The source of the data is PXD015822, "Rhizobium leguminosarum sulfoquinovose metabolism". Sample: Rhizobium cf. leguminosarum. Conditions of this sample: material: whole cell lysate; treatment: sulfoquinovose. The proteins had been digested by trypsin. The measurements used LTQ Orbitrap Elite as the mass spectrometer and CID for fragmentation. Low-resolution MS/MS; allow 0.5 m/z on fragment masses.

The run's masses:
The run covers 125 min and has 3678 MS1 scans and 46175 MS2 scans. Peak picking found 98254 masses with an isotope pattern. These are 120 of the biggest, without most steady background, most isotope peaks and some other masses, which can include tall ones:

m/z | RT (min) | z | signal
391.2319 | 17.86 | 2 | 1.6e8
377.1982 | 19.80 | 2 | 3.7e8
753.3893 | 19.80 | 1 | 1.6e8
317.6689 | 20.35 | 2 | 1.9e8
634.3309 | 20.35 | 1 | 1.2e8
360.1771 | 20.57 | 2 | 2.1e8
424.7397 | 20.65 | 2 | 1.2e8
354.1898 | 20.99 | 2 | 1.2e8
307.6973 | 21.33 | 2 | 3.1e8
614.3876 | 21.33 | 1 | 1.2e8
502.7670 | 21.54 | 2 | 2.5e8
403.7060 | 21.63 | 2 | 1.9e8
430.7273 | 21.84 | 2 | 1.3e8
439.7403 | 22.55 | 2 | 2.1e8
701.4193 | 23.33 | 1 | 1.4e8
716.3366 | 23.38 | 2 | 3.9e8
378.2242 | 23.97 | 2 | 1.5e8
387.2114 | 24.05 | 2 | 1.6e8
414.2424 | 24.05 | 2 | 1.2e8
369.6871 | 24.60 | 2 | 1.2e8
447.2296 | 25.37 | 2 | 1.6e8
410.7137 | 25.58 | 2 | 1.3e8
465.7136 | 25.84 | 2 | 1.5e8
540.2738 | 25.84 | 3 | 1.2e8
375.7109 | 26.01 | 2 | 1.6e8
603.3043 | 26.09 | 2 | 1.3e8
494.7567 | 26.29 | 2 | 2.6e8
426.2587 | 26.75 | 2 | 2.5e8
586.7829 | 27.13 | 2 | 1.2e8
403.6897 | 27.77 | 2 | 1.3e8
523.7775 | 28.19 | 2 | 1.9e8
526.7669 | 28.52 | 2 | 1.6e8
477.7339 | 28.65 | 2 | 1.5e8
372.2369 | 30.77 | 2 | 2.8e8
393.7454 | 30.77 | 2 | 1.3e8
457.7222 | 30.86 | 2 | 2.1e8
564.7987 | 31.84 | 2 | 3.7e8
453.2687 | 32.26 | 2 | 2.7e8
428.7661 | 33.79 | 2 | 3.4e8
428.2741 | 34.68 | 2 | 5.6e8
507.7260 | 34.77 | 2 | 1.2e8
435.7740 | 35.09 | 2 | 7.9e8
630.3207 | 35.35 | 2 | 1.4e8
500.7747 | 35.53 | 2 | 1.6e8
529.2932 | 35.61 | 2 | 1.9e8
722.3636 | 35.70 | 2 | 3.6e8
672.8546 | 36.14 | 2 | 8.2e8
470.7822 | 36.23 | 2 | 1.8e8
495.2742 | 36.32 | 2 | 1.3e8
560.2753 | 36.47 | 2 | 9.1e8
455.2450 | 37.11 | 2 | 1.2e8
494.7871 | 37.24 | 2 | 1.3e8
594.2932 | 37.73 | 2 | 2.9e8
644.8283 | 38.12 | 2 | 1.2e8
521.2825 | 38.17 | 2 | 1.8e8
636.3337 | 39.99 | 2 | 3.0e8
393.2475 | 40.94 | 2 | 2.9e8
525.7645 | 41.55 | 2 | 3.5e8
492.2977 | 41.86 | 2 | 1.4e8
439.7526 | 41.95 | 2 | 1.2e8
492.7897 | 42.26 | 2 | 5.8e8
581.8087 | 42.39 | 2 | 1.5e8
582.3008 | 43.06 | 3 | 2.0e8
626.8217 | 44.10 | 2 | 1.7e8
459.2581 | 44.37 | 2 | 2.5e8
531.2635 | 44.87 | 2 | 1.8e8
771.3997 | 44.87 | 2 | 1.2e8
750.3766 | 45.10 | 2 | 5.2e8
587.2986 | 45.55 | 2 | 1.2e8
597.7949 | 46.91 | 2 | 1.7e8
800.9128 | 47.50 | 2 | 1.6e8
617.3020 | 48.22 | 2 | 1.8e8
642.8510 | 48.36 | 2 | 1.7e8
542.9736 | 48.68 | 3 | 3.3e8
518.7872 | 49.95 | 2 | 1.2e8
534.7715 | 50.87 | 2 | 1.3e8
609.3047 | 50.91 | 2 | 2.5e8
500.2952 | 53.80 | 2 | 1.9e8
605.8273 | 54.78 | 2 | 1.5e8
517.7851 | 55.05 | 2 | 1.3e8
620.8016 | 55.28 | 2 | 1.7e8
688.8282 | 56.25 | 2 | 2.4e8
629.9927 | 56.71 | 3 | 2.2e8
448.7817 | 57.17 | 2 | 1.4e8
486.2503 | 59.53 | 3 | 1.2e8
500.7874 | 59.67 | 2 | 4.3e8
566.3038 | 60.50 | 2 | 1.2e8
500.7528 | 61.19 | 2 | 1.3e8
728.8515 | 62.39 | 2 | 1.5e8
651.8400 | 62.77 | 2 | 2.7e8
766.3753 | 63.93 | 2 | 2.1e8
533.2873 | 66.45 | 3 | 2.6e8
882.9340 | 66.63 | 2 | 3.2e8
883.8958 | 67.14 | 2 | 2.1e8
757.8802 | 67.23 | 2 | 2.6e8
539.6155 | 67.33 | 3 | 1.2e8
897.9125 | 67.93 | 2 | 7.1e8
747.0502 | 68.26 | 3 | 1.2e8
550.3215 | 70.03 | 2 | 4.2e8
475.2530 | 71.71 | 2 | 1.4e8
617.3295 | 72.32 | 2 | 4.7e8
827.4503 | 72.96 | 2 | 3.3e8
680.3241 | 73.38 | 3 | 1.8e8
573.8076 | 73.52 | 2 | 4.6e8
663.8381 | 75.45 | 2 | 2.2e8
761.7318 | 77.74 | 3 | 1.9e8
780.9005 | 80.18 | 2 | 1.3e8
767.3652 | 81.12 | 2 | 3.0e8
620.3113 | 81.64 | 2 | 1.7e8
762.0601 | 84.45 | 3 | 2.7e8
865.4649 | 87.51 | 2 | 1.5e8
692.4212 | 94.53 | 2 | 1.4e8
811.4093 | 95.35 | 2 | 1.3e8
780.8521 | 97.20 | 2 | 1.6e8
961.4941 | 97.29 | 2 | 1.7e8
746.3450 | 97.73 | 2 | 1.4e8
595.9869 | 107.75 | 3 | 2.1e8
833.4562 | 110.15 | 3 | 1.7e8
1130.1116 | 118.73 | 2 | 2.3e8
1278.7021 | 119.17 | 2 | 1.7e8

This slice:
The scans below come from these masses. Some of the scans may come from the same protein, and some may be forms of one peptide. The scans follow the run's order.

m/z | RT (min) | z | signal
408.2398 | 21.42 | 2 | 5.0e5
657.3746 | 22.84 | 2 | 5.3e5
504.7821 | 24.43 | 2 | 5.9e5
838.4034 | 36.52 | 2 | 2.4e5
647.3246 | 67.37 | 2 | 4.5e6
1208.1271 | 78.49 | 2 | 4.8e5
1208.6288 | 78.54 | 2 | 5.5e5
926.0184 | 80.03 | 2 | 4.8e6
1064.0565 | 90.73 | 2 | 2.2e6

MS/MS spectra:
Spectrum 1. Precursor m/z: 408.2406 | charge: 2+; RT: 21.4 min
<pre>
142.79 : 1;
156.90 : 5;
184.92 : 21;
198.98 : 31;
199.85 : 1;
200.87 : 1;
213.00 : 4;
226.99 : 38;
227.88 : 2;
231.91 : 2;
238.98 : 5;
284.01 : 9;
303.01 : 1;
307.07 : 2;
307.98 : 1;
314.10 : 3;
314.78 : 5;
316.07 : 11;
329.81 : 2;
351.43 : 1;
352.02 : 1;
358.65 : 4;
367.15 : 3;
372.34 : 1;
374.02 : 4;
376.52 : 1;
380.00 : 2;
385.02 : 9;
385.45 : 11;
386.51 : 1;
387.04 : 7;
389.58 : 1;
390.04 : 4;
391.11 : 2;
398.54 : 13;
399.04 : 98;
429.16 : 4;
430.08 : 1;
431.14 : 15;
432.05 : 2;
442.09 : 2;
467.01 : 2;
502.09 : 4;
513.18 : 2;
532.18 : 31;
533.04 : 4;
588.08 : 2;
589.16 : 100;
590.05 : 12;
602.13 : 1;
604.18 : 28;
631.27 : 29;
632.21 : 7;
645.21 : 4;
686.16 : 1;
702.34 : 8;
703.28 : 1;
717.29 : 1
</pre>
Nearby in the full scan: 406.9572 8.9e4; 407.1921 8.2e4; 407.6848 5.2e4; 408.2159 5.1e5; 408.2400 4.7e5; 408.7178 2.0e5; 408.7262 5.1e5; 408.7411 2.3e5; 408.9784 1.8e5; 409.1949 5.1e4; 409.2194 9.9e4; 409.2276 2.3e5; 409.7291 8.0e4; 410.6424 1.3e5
Proposed peptide: IAVTGAAGR (confidence 90%); LLGTQQR (confidence 10%)
Another sequence also explains some of the peaks.
Source protein: NAD-dependent epimerase/dehydratase family protein (GR204_12680, A0A6P0B602, Rhizobium leguminosarum)
Peak identities (top candidate): b2 at 184.92 | y2 at 231.91 | b3 at 284.01 | y7^2 at 316.07 | b4-H2O at 367.15 | y4 at 374.02 | b4 at 385.02 | precursor-H2O^2 at 399.04 | y5 at 431.14 | y5 isotope at 432.05 | b5 at 442.09 | b6 at 513.18 | y6 at 532.18 | y6 isotope at 533.04 | y7 at 631.27 | y7 isotope at 632.21 | y8 at 702.34 | y8 isotope at 703.28

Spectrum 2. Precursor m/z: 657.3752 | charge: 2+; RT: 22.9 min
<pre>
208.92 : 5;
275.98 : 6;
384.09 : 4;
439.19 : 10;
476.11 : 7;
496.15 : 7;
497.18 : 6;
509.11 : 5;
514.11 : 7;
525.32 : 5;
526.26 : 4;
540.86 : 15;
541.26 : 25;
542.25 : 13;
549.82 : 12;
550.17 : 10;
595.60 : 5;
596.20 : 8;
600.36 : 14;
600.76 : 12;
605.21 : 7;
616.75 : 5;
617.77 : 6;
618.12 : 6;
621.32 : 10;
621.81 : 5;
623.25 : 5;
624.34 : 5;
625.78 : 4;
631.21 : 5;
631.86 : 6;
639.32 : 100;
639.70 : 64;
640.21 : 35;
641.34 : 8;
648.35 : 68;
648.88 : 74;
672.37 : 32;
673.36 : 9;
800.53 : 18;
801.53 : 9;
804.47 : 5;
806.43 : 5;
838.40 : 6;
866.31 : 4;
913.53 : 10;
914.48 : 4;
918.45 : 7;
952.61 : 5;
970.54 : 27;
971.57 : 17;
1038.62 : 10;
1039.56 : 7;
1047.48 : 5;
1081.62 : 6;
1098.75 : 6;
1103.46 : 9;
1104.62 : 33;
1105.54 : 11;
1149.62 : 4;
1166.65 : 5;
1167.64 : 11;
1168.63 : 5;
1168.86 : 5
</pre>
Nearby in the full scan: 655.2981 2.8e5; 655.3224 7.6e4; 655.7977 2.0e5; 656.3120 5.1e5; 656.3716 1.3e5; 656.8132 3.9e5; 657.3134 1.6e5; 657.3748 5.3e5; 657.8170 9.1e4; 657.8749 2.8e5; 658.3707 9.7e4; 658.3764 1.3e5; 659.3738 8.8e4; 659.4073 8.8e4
Proposed peptide: NTQGLKPVTVEK (confidence 99%)
Source protein: RNA methyltransferase (A4U53_29580, A0A179BGD3, Rhizobium leguminosarum)
Peak identities: b4-NH3 at 384.09 | b5-H2O at 496.15 | b5 at 514.11 | y10-H2O^2 at 540.86 | y10^2 at 549.82 | y11^2 at 600.36 | precursor-H2O^2 at 648.35 | y6 at 672.37 | y6 isotope at 673.36 | y7 at 800.53 | y7 isotope at 801.53 | b8 at 838.40 | y8 at 913.53 | y8 isotope at 914.48 | y9-H2O at 952.61 | y9 at 970.54 | y9 isotope at 971.57 | b10 at 1038.62 | b10 isotope at 1039.56 | y10-NH3 at 1081.62 | y10 at 1098.75 | b11-H2O at 1149.62 | b11 at 1167.64 | b11 isotope at 1168.63

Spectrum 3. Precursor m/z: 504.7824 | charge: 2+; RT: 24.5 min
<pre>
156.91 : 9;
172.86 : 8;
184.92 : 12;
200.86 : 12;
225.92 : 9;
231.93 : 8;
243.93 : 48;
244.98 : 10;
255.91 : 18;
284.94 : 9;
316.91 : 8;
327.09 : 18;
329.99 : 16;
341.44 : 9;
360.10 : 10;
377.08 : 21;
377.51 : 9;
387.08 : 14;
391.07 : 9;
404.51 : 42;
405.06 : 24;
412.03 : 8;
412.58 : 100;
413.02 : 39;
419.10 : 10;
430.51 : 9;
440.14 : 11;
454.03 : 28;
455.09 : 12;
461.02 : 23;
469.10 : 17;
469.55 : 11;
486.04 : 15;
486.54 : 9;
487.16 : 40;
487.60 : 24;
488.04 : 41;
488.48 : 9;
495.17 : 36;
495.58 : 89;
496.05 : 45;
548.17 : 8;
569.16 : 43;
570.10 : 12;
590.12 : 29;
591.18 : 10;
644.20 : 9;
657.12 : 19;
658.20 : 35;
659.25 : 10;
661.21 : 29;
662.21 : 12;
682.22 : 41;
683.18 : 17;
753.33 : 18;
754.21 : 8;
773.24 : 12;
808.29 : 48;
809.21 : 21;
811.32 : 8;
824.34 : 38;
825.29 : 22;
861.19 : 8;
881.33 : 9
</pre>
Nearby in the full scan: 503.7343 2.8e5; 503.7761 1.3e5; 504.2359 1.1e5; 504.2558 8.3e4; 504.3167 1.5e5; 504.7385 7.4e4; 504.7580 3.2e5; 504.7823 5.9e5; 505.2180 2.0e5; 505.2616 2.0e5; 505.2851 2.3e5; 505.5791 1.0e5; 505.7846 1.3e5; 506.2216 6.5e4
Proposed peptide: ALAALDHAAR (confidence 99%)
Source protein: RNA methyltransferase (A4U53_29580, A0A179BGD3, Rhizobium leguminosarum)
Peak identities: y1-H2O or a2 at 156.91 | b2 at 184.92 | y3 at 316.91 | b4 at 327.09 | y7^2 at 377.08 | y8^2 at 412.58 | b5 at 440.14 | y4 at 454.03 | precursor-H2O^2 at 495.58 | y5 at 569.16 | y5 isotope at 570.10 | y6 at 682.22 | y6 isotope at 683.18 | y7 at 753.33 | y7 isotope at 754.21 | y8 at 824.34 | y8 isotope at 825.29

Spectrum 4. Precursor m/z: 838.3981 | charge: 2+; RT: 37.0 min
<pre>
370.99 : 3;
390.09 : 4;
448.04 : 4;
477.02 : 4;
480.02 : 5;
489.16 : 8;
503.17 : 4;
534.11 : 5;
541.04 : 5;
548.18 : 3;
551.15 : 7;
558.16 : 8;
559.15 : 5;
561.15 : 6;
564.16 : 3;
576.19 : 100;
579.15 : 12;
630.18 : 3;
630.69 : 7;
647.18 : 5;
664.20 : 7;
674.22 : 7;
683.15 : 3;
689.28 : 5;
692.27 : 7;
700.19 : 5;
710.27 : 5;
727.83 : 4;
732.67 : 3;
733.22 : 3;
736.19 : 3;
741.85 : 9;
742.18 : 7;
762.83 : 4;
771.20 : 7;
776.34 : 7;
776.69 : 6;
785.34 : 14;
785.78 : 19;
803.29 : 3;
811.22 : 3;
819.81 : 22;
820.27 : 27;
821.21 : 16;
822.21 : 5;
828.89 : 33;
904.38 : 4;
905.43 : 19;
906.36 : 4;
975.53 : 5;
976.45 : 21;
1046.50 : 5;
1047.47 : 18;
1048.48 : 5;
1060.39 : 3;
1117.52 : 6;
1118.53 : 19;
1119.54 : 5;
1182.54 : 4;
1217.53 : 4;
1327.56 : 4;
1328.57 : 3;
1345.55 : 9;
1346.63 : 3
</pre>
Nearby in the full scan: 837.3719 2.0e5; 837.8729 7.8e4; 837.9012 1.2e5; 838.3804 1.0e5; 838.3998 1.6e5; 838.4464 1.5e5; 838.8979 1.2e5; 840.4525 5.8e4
Proposed peptide: unknown

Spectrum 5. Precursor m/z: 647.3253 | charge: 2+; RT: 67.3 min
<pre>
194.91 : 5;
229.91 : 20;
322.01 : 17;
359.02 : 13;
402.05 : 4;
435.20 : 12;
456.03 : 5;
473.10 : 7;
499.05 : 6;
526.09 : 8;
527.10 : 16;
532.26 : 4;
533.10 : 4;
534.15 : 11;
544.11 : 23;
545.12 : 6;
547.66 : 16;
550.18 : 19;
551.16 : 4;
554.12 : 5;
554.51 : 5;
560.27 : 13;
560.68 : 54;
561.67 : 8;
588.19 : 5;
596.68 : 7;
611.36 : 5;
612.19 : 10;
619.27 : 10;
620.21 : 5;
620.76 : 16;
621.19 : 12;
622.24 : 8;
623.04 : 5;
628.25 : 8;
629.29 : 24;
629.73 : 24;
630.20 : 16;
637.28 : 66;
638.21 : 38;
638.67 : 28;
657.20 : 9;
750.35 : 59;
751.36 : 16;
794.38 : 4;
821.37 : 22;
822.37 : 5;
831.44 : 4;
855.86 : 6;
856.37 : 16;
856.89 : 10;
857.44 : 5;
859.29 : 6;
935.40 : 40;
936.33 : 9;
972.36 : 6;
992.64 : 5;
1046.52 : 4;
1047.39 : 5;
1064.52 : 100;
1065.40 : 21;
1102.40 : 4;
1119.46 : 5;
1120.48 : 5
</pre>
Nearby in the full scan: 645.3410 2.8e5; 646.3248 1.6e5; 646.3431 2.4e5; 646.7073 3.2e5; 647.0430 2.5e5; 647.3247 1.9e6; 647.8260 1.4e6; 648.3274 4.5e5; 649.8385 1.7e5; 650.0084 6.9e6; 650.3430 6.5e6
Proposed peptide: TQENALSDIFR (confidence 99%)
Source protein: Glutamine-dependent NAD(+) synthetase (nadE, A0AAJ1ABH5, Rhizobium leguminosarum)
Peak identities: b2 at 229.91 | y2 at 322.01 | b3 at 359.02 | y3 at 435.20 | b4-NH3 at 456.03 | b4 at 473.10 | b5-H2O at 526.09 | b5-NH3 at 527.10 | y4-H2O at 532.26 | b5 at 544.11 | b5 isotope at 545.12 | y4 at 550.18 | y4 isotope at 551.16 | y10^2 at 596.68 | y5-H2O at 619.27 | a6 at 629.29 | y5 at 637.28 | b6 at 657.20 | y6 at 750.35 | y6 isotope at 751.36 | y7 at 821.37 | y7 isotope at 822.37 | b8 at 859.29 | y8 at 935.40 | y8 isotope at 936.33 | b9 at 972.36 | y9-H2O at 1046.52 | y9-NH3 at 1047.39 | y9 at 1064.52 | y9 isotope at 1065.40 | b10-NH3 at 1102.40 | b10 at 1119.46

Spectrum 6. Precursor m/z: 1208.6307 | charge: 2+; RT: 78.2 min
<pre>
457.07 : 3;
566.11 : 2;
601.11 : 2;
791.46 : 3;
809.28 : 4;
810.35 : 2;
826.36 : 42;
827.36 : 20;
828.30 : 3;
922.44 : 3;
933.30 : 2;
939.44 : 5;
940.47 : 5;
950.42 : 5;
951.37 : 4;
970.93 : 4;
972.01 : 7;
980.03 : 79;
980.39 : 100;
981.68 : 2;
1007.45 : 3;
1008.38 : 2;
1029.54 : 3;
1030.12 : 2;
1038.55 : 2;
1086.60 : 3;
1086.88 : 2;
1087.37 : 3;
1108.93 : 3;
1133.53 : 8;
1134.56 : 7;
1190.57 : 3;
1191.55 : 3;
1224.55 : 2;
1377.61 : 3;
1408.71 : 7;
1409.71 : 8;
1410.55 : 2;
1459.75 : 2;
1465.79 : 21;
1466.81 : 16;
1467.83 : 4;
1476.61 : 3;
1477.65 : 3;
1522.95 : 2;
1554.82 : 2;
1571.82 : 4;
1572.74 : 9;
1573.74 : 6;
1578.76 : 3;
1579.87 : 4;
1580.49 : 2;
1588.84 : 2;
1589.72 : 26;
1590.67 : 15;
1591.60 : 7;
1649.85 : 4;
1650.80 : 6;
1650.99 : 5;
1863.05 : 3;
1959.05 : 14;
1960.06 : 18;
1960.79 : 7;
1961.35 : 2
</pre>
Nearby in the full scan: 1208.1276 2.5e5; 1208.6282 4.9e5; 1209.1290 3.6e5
Proposed peptide: NENVPPDALGPSGEVIPQNIINK as its M+1 isotope (confidence 95%)
Source protein: a variant or close relative of Glutamine-dependent NAD(+) synthetase (nadE, A0AAJ1ABH5, Rhizobium leguminosarum)
Peak identities: b4 at 457.07 | a8 at 809.28 | y7 at 826.36 | y7 isotope at 827.36 | b9-NH3 at 933.30 | y8 at 939.44 | b9 at 950.42 | b9 isotope at 951.37 | y19^2 at 980.39 | b10 at 1007.45 | b10 isotope at 1008.38 | y20^2 at 1029.54 | y9 at 1038.55 | b11-NH3 at 1087.37 | b12 at 1191.55 | y11 at 1224.55 | b14 at 1377.61 | y13 at 1408.71 | b15-NH3 at 1459.75 | y14 at 1465.79 | y14 isotope at 1466.81 | b15 at 1476.61 | b15 isotope at 1477.65 | b16-H2O at 1571.82 | b16-NH3 at 1572.74 | b16-NH3 isotope at 1573.74 | y15 at 1578.76 | y15 isotope at 1579.87 | b16 at 1589.72 | b16 isotope at 1590.67 | y16 at 1649.85 | y19 at 1959.05 | y19 isotope at 1960.06

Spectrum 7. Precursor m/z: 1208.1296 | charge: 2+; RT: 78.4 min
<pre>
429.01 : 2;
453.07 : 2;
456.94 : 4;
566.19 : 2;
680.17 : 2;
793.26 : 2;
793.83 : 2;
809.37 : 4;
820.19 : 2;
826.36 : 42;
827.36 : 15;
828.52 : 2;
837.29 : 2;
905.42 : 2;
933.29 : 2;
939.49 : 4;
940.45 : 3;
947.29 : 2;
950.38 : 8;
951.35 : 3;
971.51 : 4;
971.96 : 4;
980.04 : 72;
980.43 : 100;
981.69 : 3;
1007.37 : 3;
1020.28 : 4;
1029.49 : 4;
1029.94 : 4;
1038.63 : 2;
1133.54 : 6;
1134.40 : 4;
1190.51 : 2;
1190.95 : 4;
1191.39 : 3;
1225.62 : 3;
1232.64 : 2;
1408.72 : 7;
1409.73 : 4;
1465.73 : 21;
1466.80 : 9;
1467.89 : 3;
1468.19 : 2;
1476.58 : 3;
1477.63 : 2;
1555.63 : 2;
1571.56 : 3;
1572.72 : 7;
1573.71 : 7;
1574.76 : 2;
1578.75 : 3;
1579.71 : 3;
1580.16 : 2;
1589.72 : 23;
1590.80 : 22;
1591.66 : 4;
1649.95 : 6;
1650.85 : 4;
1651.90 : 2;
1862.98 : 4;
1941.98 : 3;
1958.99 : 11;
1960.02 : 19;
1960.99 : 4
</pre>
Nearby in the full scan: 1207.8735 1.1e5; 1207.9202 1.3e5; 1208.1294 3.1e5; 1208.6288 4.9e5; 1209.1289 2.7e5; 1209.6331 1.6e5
Proposed peptide: NENVPPDALGPSGEVIPQNIINK (confidence 90%)
Source protein: a variant or close relative of Glutamine-dependent NAD(+) synthetase (nadE, A0AAJ1ABH5, Rhizobium leguminosarum)
Peak identities: b8-NH3 at 820.19 | y7 at 826.36 | y7 isotope at 827.36 | b8 at 837.29 | b9-NH3 at 933.29 | y8 at 939.49 | y8 isotope at 940.45 | b9 at 950.38 | b9 isotope at 951.35 | y19^2 at 980.43 | b10 at 1007.37 | y20^2 at 1029.49 | y9 at 1038.63 | b12 at 1191.39 | y13 at 1408.72 | y13 isotope at 1409.73 | y14 at 1465.73 | y14 isotope at 1466.80 | b15 at 1476.58 | b15 isotope at 1477.63 | b16-NH3 at 1572.72 | b16-NH3 isotope at 1573.71 | y15 at 1578.75 | y15 isotope at 1579.71 | b16 at 1589.72 | b16 isotope at 1590.80 | y16 at 1649.95 | y16 isotope at 1650.85 | y19-NH3 at 1941.98 | y19 at 1958.99

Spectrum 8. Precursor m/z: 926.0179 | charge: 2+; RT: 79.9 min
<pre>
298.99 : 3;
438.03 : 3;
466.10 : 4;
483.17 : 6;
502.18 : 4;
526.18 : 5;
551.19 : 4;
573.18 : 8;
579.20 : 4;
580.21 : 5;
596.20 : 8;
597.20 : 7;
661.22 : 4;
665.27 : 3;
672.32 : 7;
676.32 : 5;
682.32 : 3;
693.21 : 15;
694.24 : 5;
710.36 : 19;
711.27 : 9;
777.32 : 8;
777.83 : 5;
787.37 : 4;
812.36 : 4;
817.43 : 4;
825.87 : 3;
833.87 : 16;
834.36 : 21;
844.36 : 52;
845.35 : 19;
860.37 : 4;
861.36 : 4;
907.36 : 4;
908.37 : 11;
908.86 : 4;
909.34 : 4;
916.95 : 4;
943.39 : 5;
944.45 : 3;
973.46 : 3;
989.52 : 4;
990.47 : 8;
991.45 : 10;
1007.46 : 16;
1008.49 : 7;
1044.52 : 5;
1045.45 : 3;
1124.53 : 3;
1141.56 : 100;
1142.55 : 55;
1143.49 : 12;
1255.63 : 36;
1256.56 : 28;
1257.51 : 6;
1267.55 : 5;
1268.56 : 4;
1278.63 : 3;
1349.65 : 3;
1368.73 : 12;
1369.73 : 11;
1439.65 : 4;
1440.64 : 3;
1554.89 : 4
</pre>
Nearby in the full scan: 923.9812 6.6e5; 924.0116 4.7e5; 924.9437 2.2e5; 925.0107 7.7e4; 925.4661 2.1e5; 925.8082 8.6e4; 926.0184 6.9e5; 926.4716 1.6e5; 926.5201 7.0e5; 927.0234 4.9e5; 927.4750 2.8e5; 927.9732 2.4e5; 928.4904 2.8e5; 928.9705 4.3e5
Proposed peptide: IAIGQLNPTVGDVAGNLAK (confidence 99%)
Source protein: Glutamine-dependent NAD(+) synthetase (nadE, A0AAJ1ABH5, Rhizobium leguminosarum)
Peak identities: b5-NH3 at 466.10 | b5 at 483.17 | y5 at 502.18 | y6 at 573.18 | b6-NH3 at 579.20 | b6 at 596.20 | y7 at 672.32 | a7 at 682.32 | b7-NH3 at 693.21 | b7-NH3 isotope at 694.24 | b7 at 710.36 | b7 isotope at 711.27 | y16^2 at 777.32 | y8 at 787.37 | y17^2 at 834.36 | y9 at 844.36 | y9 isotope at 845.35 | b9 at 908.37 | precursor-H2O^2 at 916.95 | y10 at 943.39 | y10 isotope at 944.45 | b10-H2O at 989.52 | b10-NH3 at 990.47 | b10 at 1007.46 | b10 isotope at 1008.49 | y11 at 1044.52 | y11 isotope at 1045.45 | y12-NH3 at 1124.53 | y12 at 1141.56 | y12 isotope at 1142.55 | y13 at 1255.63 | y13 isotope at 1256.56 | b13 at 1278.63 | b14 at 1349.65 | y14 at 1368.73 | y14 isotope at 1369.73

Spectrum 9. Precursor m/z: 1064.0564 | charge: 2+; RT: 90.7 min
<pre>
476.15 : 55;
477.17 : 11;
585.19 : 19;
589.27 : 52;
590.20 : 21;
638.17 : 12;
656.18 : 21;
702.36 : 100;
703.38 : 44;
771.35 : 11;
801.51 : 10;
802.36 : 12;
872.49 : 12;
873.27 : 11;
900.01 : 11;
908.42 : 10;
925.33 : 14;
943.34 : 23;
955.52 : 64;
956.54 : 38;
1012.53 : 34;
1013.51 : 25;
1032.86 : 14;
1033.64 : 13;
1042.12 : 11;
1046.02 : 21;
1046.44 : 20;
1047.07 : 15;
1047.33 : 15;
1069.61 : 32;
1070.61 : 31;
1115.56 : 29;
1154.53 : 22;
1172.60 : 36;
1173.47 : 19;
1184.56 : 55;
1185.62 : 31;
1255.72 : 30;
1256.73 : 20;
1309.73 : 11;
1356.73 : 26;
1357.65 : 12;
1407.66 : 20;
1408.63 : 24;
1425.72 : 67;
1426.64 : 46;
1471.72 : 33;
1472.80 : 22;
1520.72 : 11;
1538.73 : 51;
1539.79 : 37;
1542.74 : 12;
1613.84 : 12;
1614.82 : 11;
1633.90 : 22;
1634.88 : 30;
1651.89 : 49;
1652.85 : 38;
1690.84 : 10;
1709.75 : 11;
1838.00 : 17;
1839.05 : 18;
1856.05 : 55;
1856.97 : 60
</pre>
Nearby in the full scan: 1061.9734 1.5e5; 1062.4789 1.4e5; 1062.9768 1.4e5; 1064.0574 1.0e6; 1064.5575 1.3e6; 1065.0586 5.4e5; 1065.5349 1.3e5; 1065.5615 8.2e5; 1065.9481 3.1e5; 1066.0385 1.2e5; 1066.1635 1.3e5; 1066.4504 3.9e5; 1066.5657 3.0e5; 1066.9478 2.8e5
Proposed peptide: AVETLAADTADGGPGVIIGFPR (confidence 99%)
Source protein: a variant or close relative of Glutamine-dependent NAD(+) synthetase (nadE, A0AAJ1ABH5, Rhizobium leguminosarum)
Peak identities: y4 at 476.15 | y4 isotope at 477.17 | b6 at 585.19 | y5 at 589.27 | y5 isotope at 590.20 | b7-H2O at 638.17 | b7 at 656.18 | y6 at 702.36 | y6 isotope at 703.38 | b8 at 771.35 | y7 at 801.51 | b9 at 872.49 | b10-H2O at 925.33 | b10 at 943.34 | y9 at 955.52 | y9 isotope at 956.54 | y10 at 1012.53 | y10 isotope at 1013.51 | y11 at 1069.61 | b12 at 1115.56 | b13-H2O at 1154.53 | b13 at 1172.60 | b13 isotope at 1173.47 | y12 at 1184.56 | y12 isotope at 1185.62 | y13 at 1255.72 | y13 isotope at 1256.73 | y14 at 1356.73 | y14 isotope at 1357.65 | b16-H2O at 1407.66 | b16 at 1425.72 | b16 isotope at 1426.64 | y15 at 1471.72 | y15 isotope at 1472.80 | b17-H2O at 1520.72 | b17 at 1538.73 | b17 isotope at 1539.79 | y16 at 1542.74 | y17 at 1613.84 | y17 isotope at 1614.82 | b18-H2O at 1633.90 | b18 at 1651.89 | b18 isotope at 1652.85 | b19-H2O at 1690.84 | b20-H2O at 1838.00 | b20-H2O isotope at 1839.05 | b20 at 1856.05 | b20 isotope at 1856.97

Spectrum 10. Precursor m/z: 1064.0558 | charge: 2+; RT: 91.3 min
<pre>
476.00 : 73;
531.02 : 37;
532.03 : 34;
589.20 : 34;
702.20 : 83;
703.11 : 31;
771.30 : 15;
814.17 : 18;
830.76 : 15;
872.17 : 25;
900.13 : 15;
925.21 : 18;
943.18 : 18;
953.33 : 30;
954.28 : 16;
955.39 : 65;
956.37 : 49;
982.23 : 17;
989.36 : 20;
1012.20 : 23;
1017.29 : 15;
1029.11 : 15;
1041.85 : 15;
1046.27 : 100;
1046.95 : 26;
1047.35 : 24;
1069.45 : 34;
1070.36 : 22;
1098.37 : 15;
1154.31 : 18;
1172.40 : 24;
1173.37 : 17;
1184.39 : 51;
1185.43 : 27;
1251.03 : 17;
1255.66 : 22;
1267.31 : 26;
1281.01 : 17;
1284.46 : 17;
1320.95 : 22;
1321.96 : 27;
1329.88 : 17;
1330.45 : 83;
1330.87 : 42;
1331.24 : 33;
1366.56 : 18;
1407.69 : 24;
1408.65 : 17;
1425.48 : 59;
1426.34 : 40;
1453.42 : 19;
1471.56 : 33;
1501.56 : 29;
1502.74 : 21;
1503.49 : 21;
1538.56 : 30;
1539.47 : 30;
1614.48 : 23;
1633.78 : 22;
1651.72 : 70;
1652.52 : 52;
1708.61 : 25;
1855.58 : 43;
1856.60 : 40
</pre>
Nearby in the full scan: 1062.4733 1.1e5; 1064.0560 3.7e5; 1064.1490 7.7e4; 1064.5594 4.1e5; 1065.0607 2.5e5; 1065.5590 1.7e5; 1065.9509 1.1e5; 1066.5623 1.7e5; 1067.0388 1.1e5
Proposed peptide: AVESLAAETADGGPGVIIGFPR (confidence 70%); AVETLAADTADGGPGVIIGFPR (confidence 20%)
Another sequence also explains some of the peaks.
Peak identities (top candidate): y4 at 476.00 | y5 at 589.20 | y6 at 702.20 | y6 isotope at 703.11 | b8 at 771.30 | y17^2 at 814.17 | b9 at 872.17 | b10-H2O at 925.21 | b10 at 943.18 | y9 at 955.39 | y9 isotope at 956.37 | y11 at 1069.45 | y11 isotope at 1070.36 | b13-H2O at 1154.31 | b13 at 1172.40 | b13 isotope at 1173.37 | y12 at 1184.39 | y12 isotope at 1185.43 | b16 at 1425.48 | b16 isotope at 1426.34 | b17 at 1538.56 | b17 isotope at 1539.47 | b18 at 1651.72 | b19 at 1708.61

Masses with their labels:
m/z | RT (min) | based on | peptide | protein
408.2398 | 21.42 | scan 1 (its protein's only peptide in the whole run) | IAVTGAAGR | NAD-dependent epimerase/dehydratase family protein (A0A6P0B602) (rests on one peptide)
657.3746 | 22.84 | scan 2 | NTQGLKPVTVEK | RNA methyltransferase (A0A179BGD3)
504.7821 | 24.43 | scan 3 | ALAALDHAAR | RNA methyltransferase (A0A179BGD3)
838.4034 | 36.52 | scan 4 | unassigned | -
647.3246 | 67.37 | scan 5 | TQENALSDIFR | nadE
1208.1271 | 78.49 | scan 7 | NENVPPDALGPSGEVIPQNIINK | a variant or close relative of nadE
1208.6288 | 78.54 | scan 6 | NENVPPDALGPSGEVIPQNIINK as its M+1 isotope | a variant or close relative of nadE
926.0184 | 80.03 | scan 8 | IAIGQLNPTVGDVAGNLAK | nadE
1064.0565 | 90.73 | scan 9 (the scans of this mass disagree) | AVETLAADTADGGPGVIIGFPR | a variant or close relative of nadE

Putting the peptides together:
- Scans 2 and 3: 2 peptides of RNA methyltransferase (A4U53_29580, A0A179BGD3, Rhizobium leguminosarum). These scans cover residues 305-326 of its 416 residues.
- Scans 5, 6, 7, 8 and 9: 4 peptides of Glutamine-dependent NAD(+) synthetase (nadE, A0AAJ1ABH5, Rhizobium leguminosarum) or of its close relatives.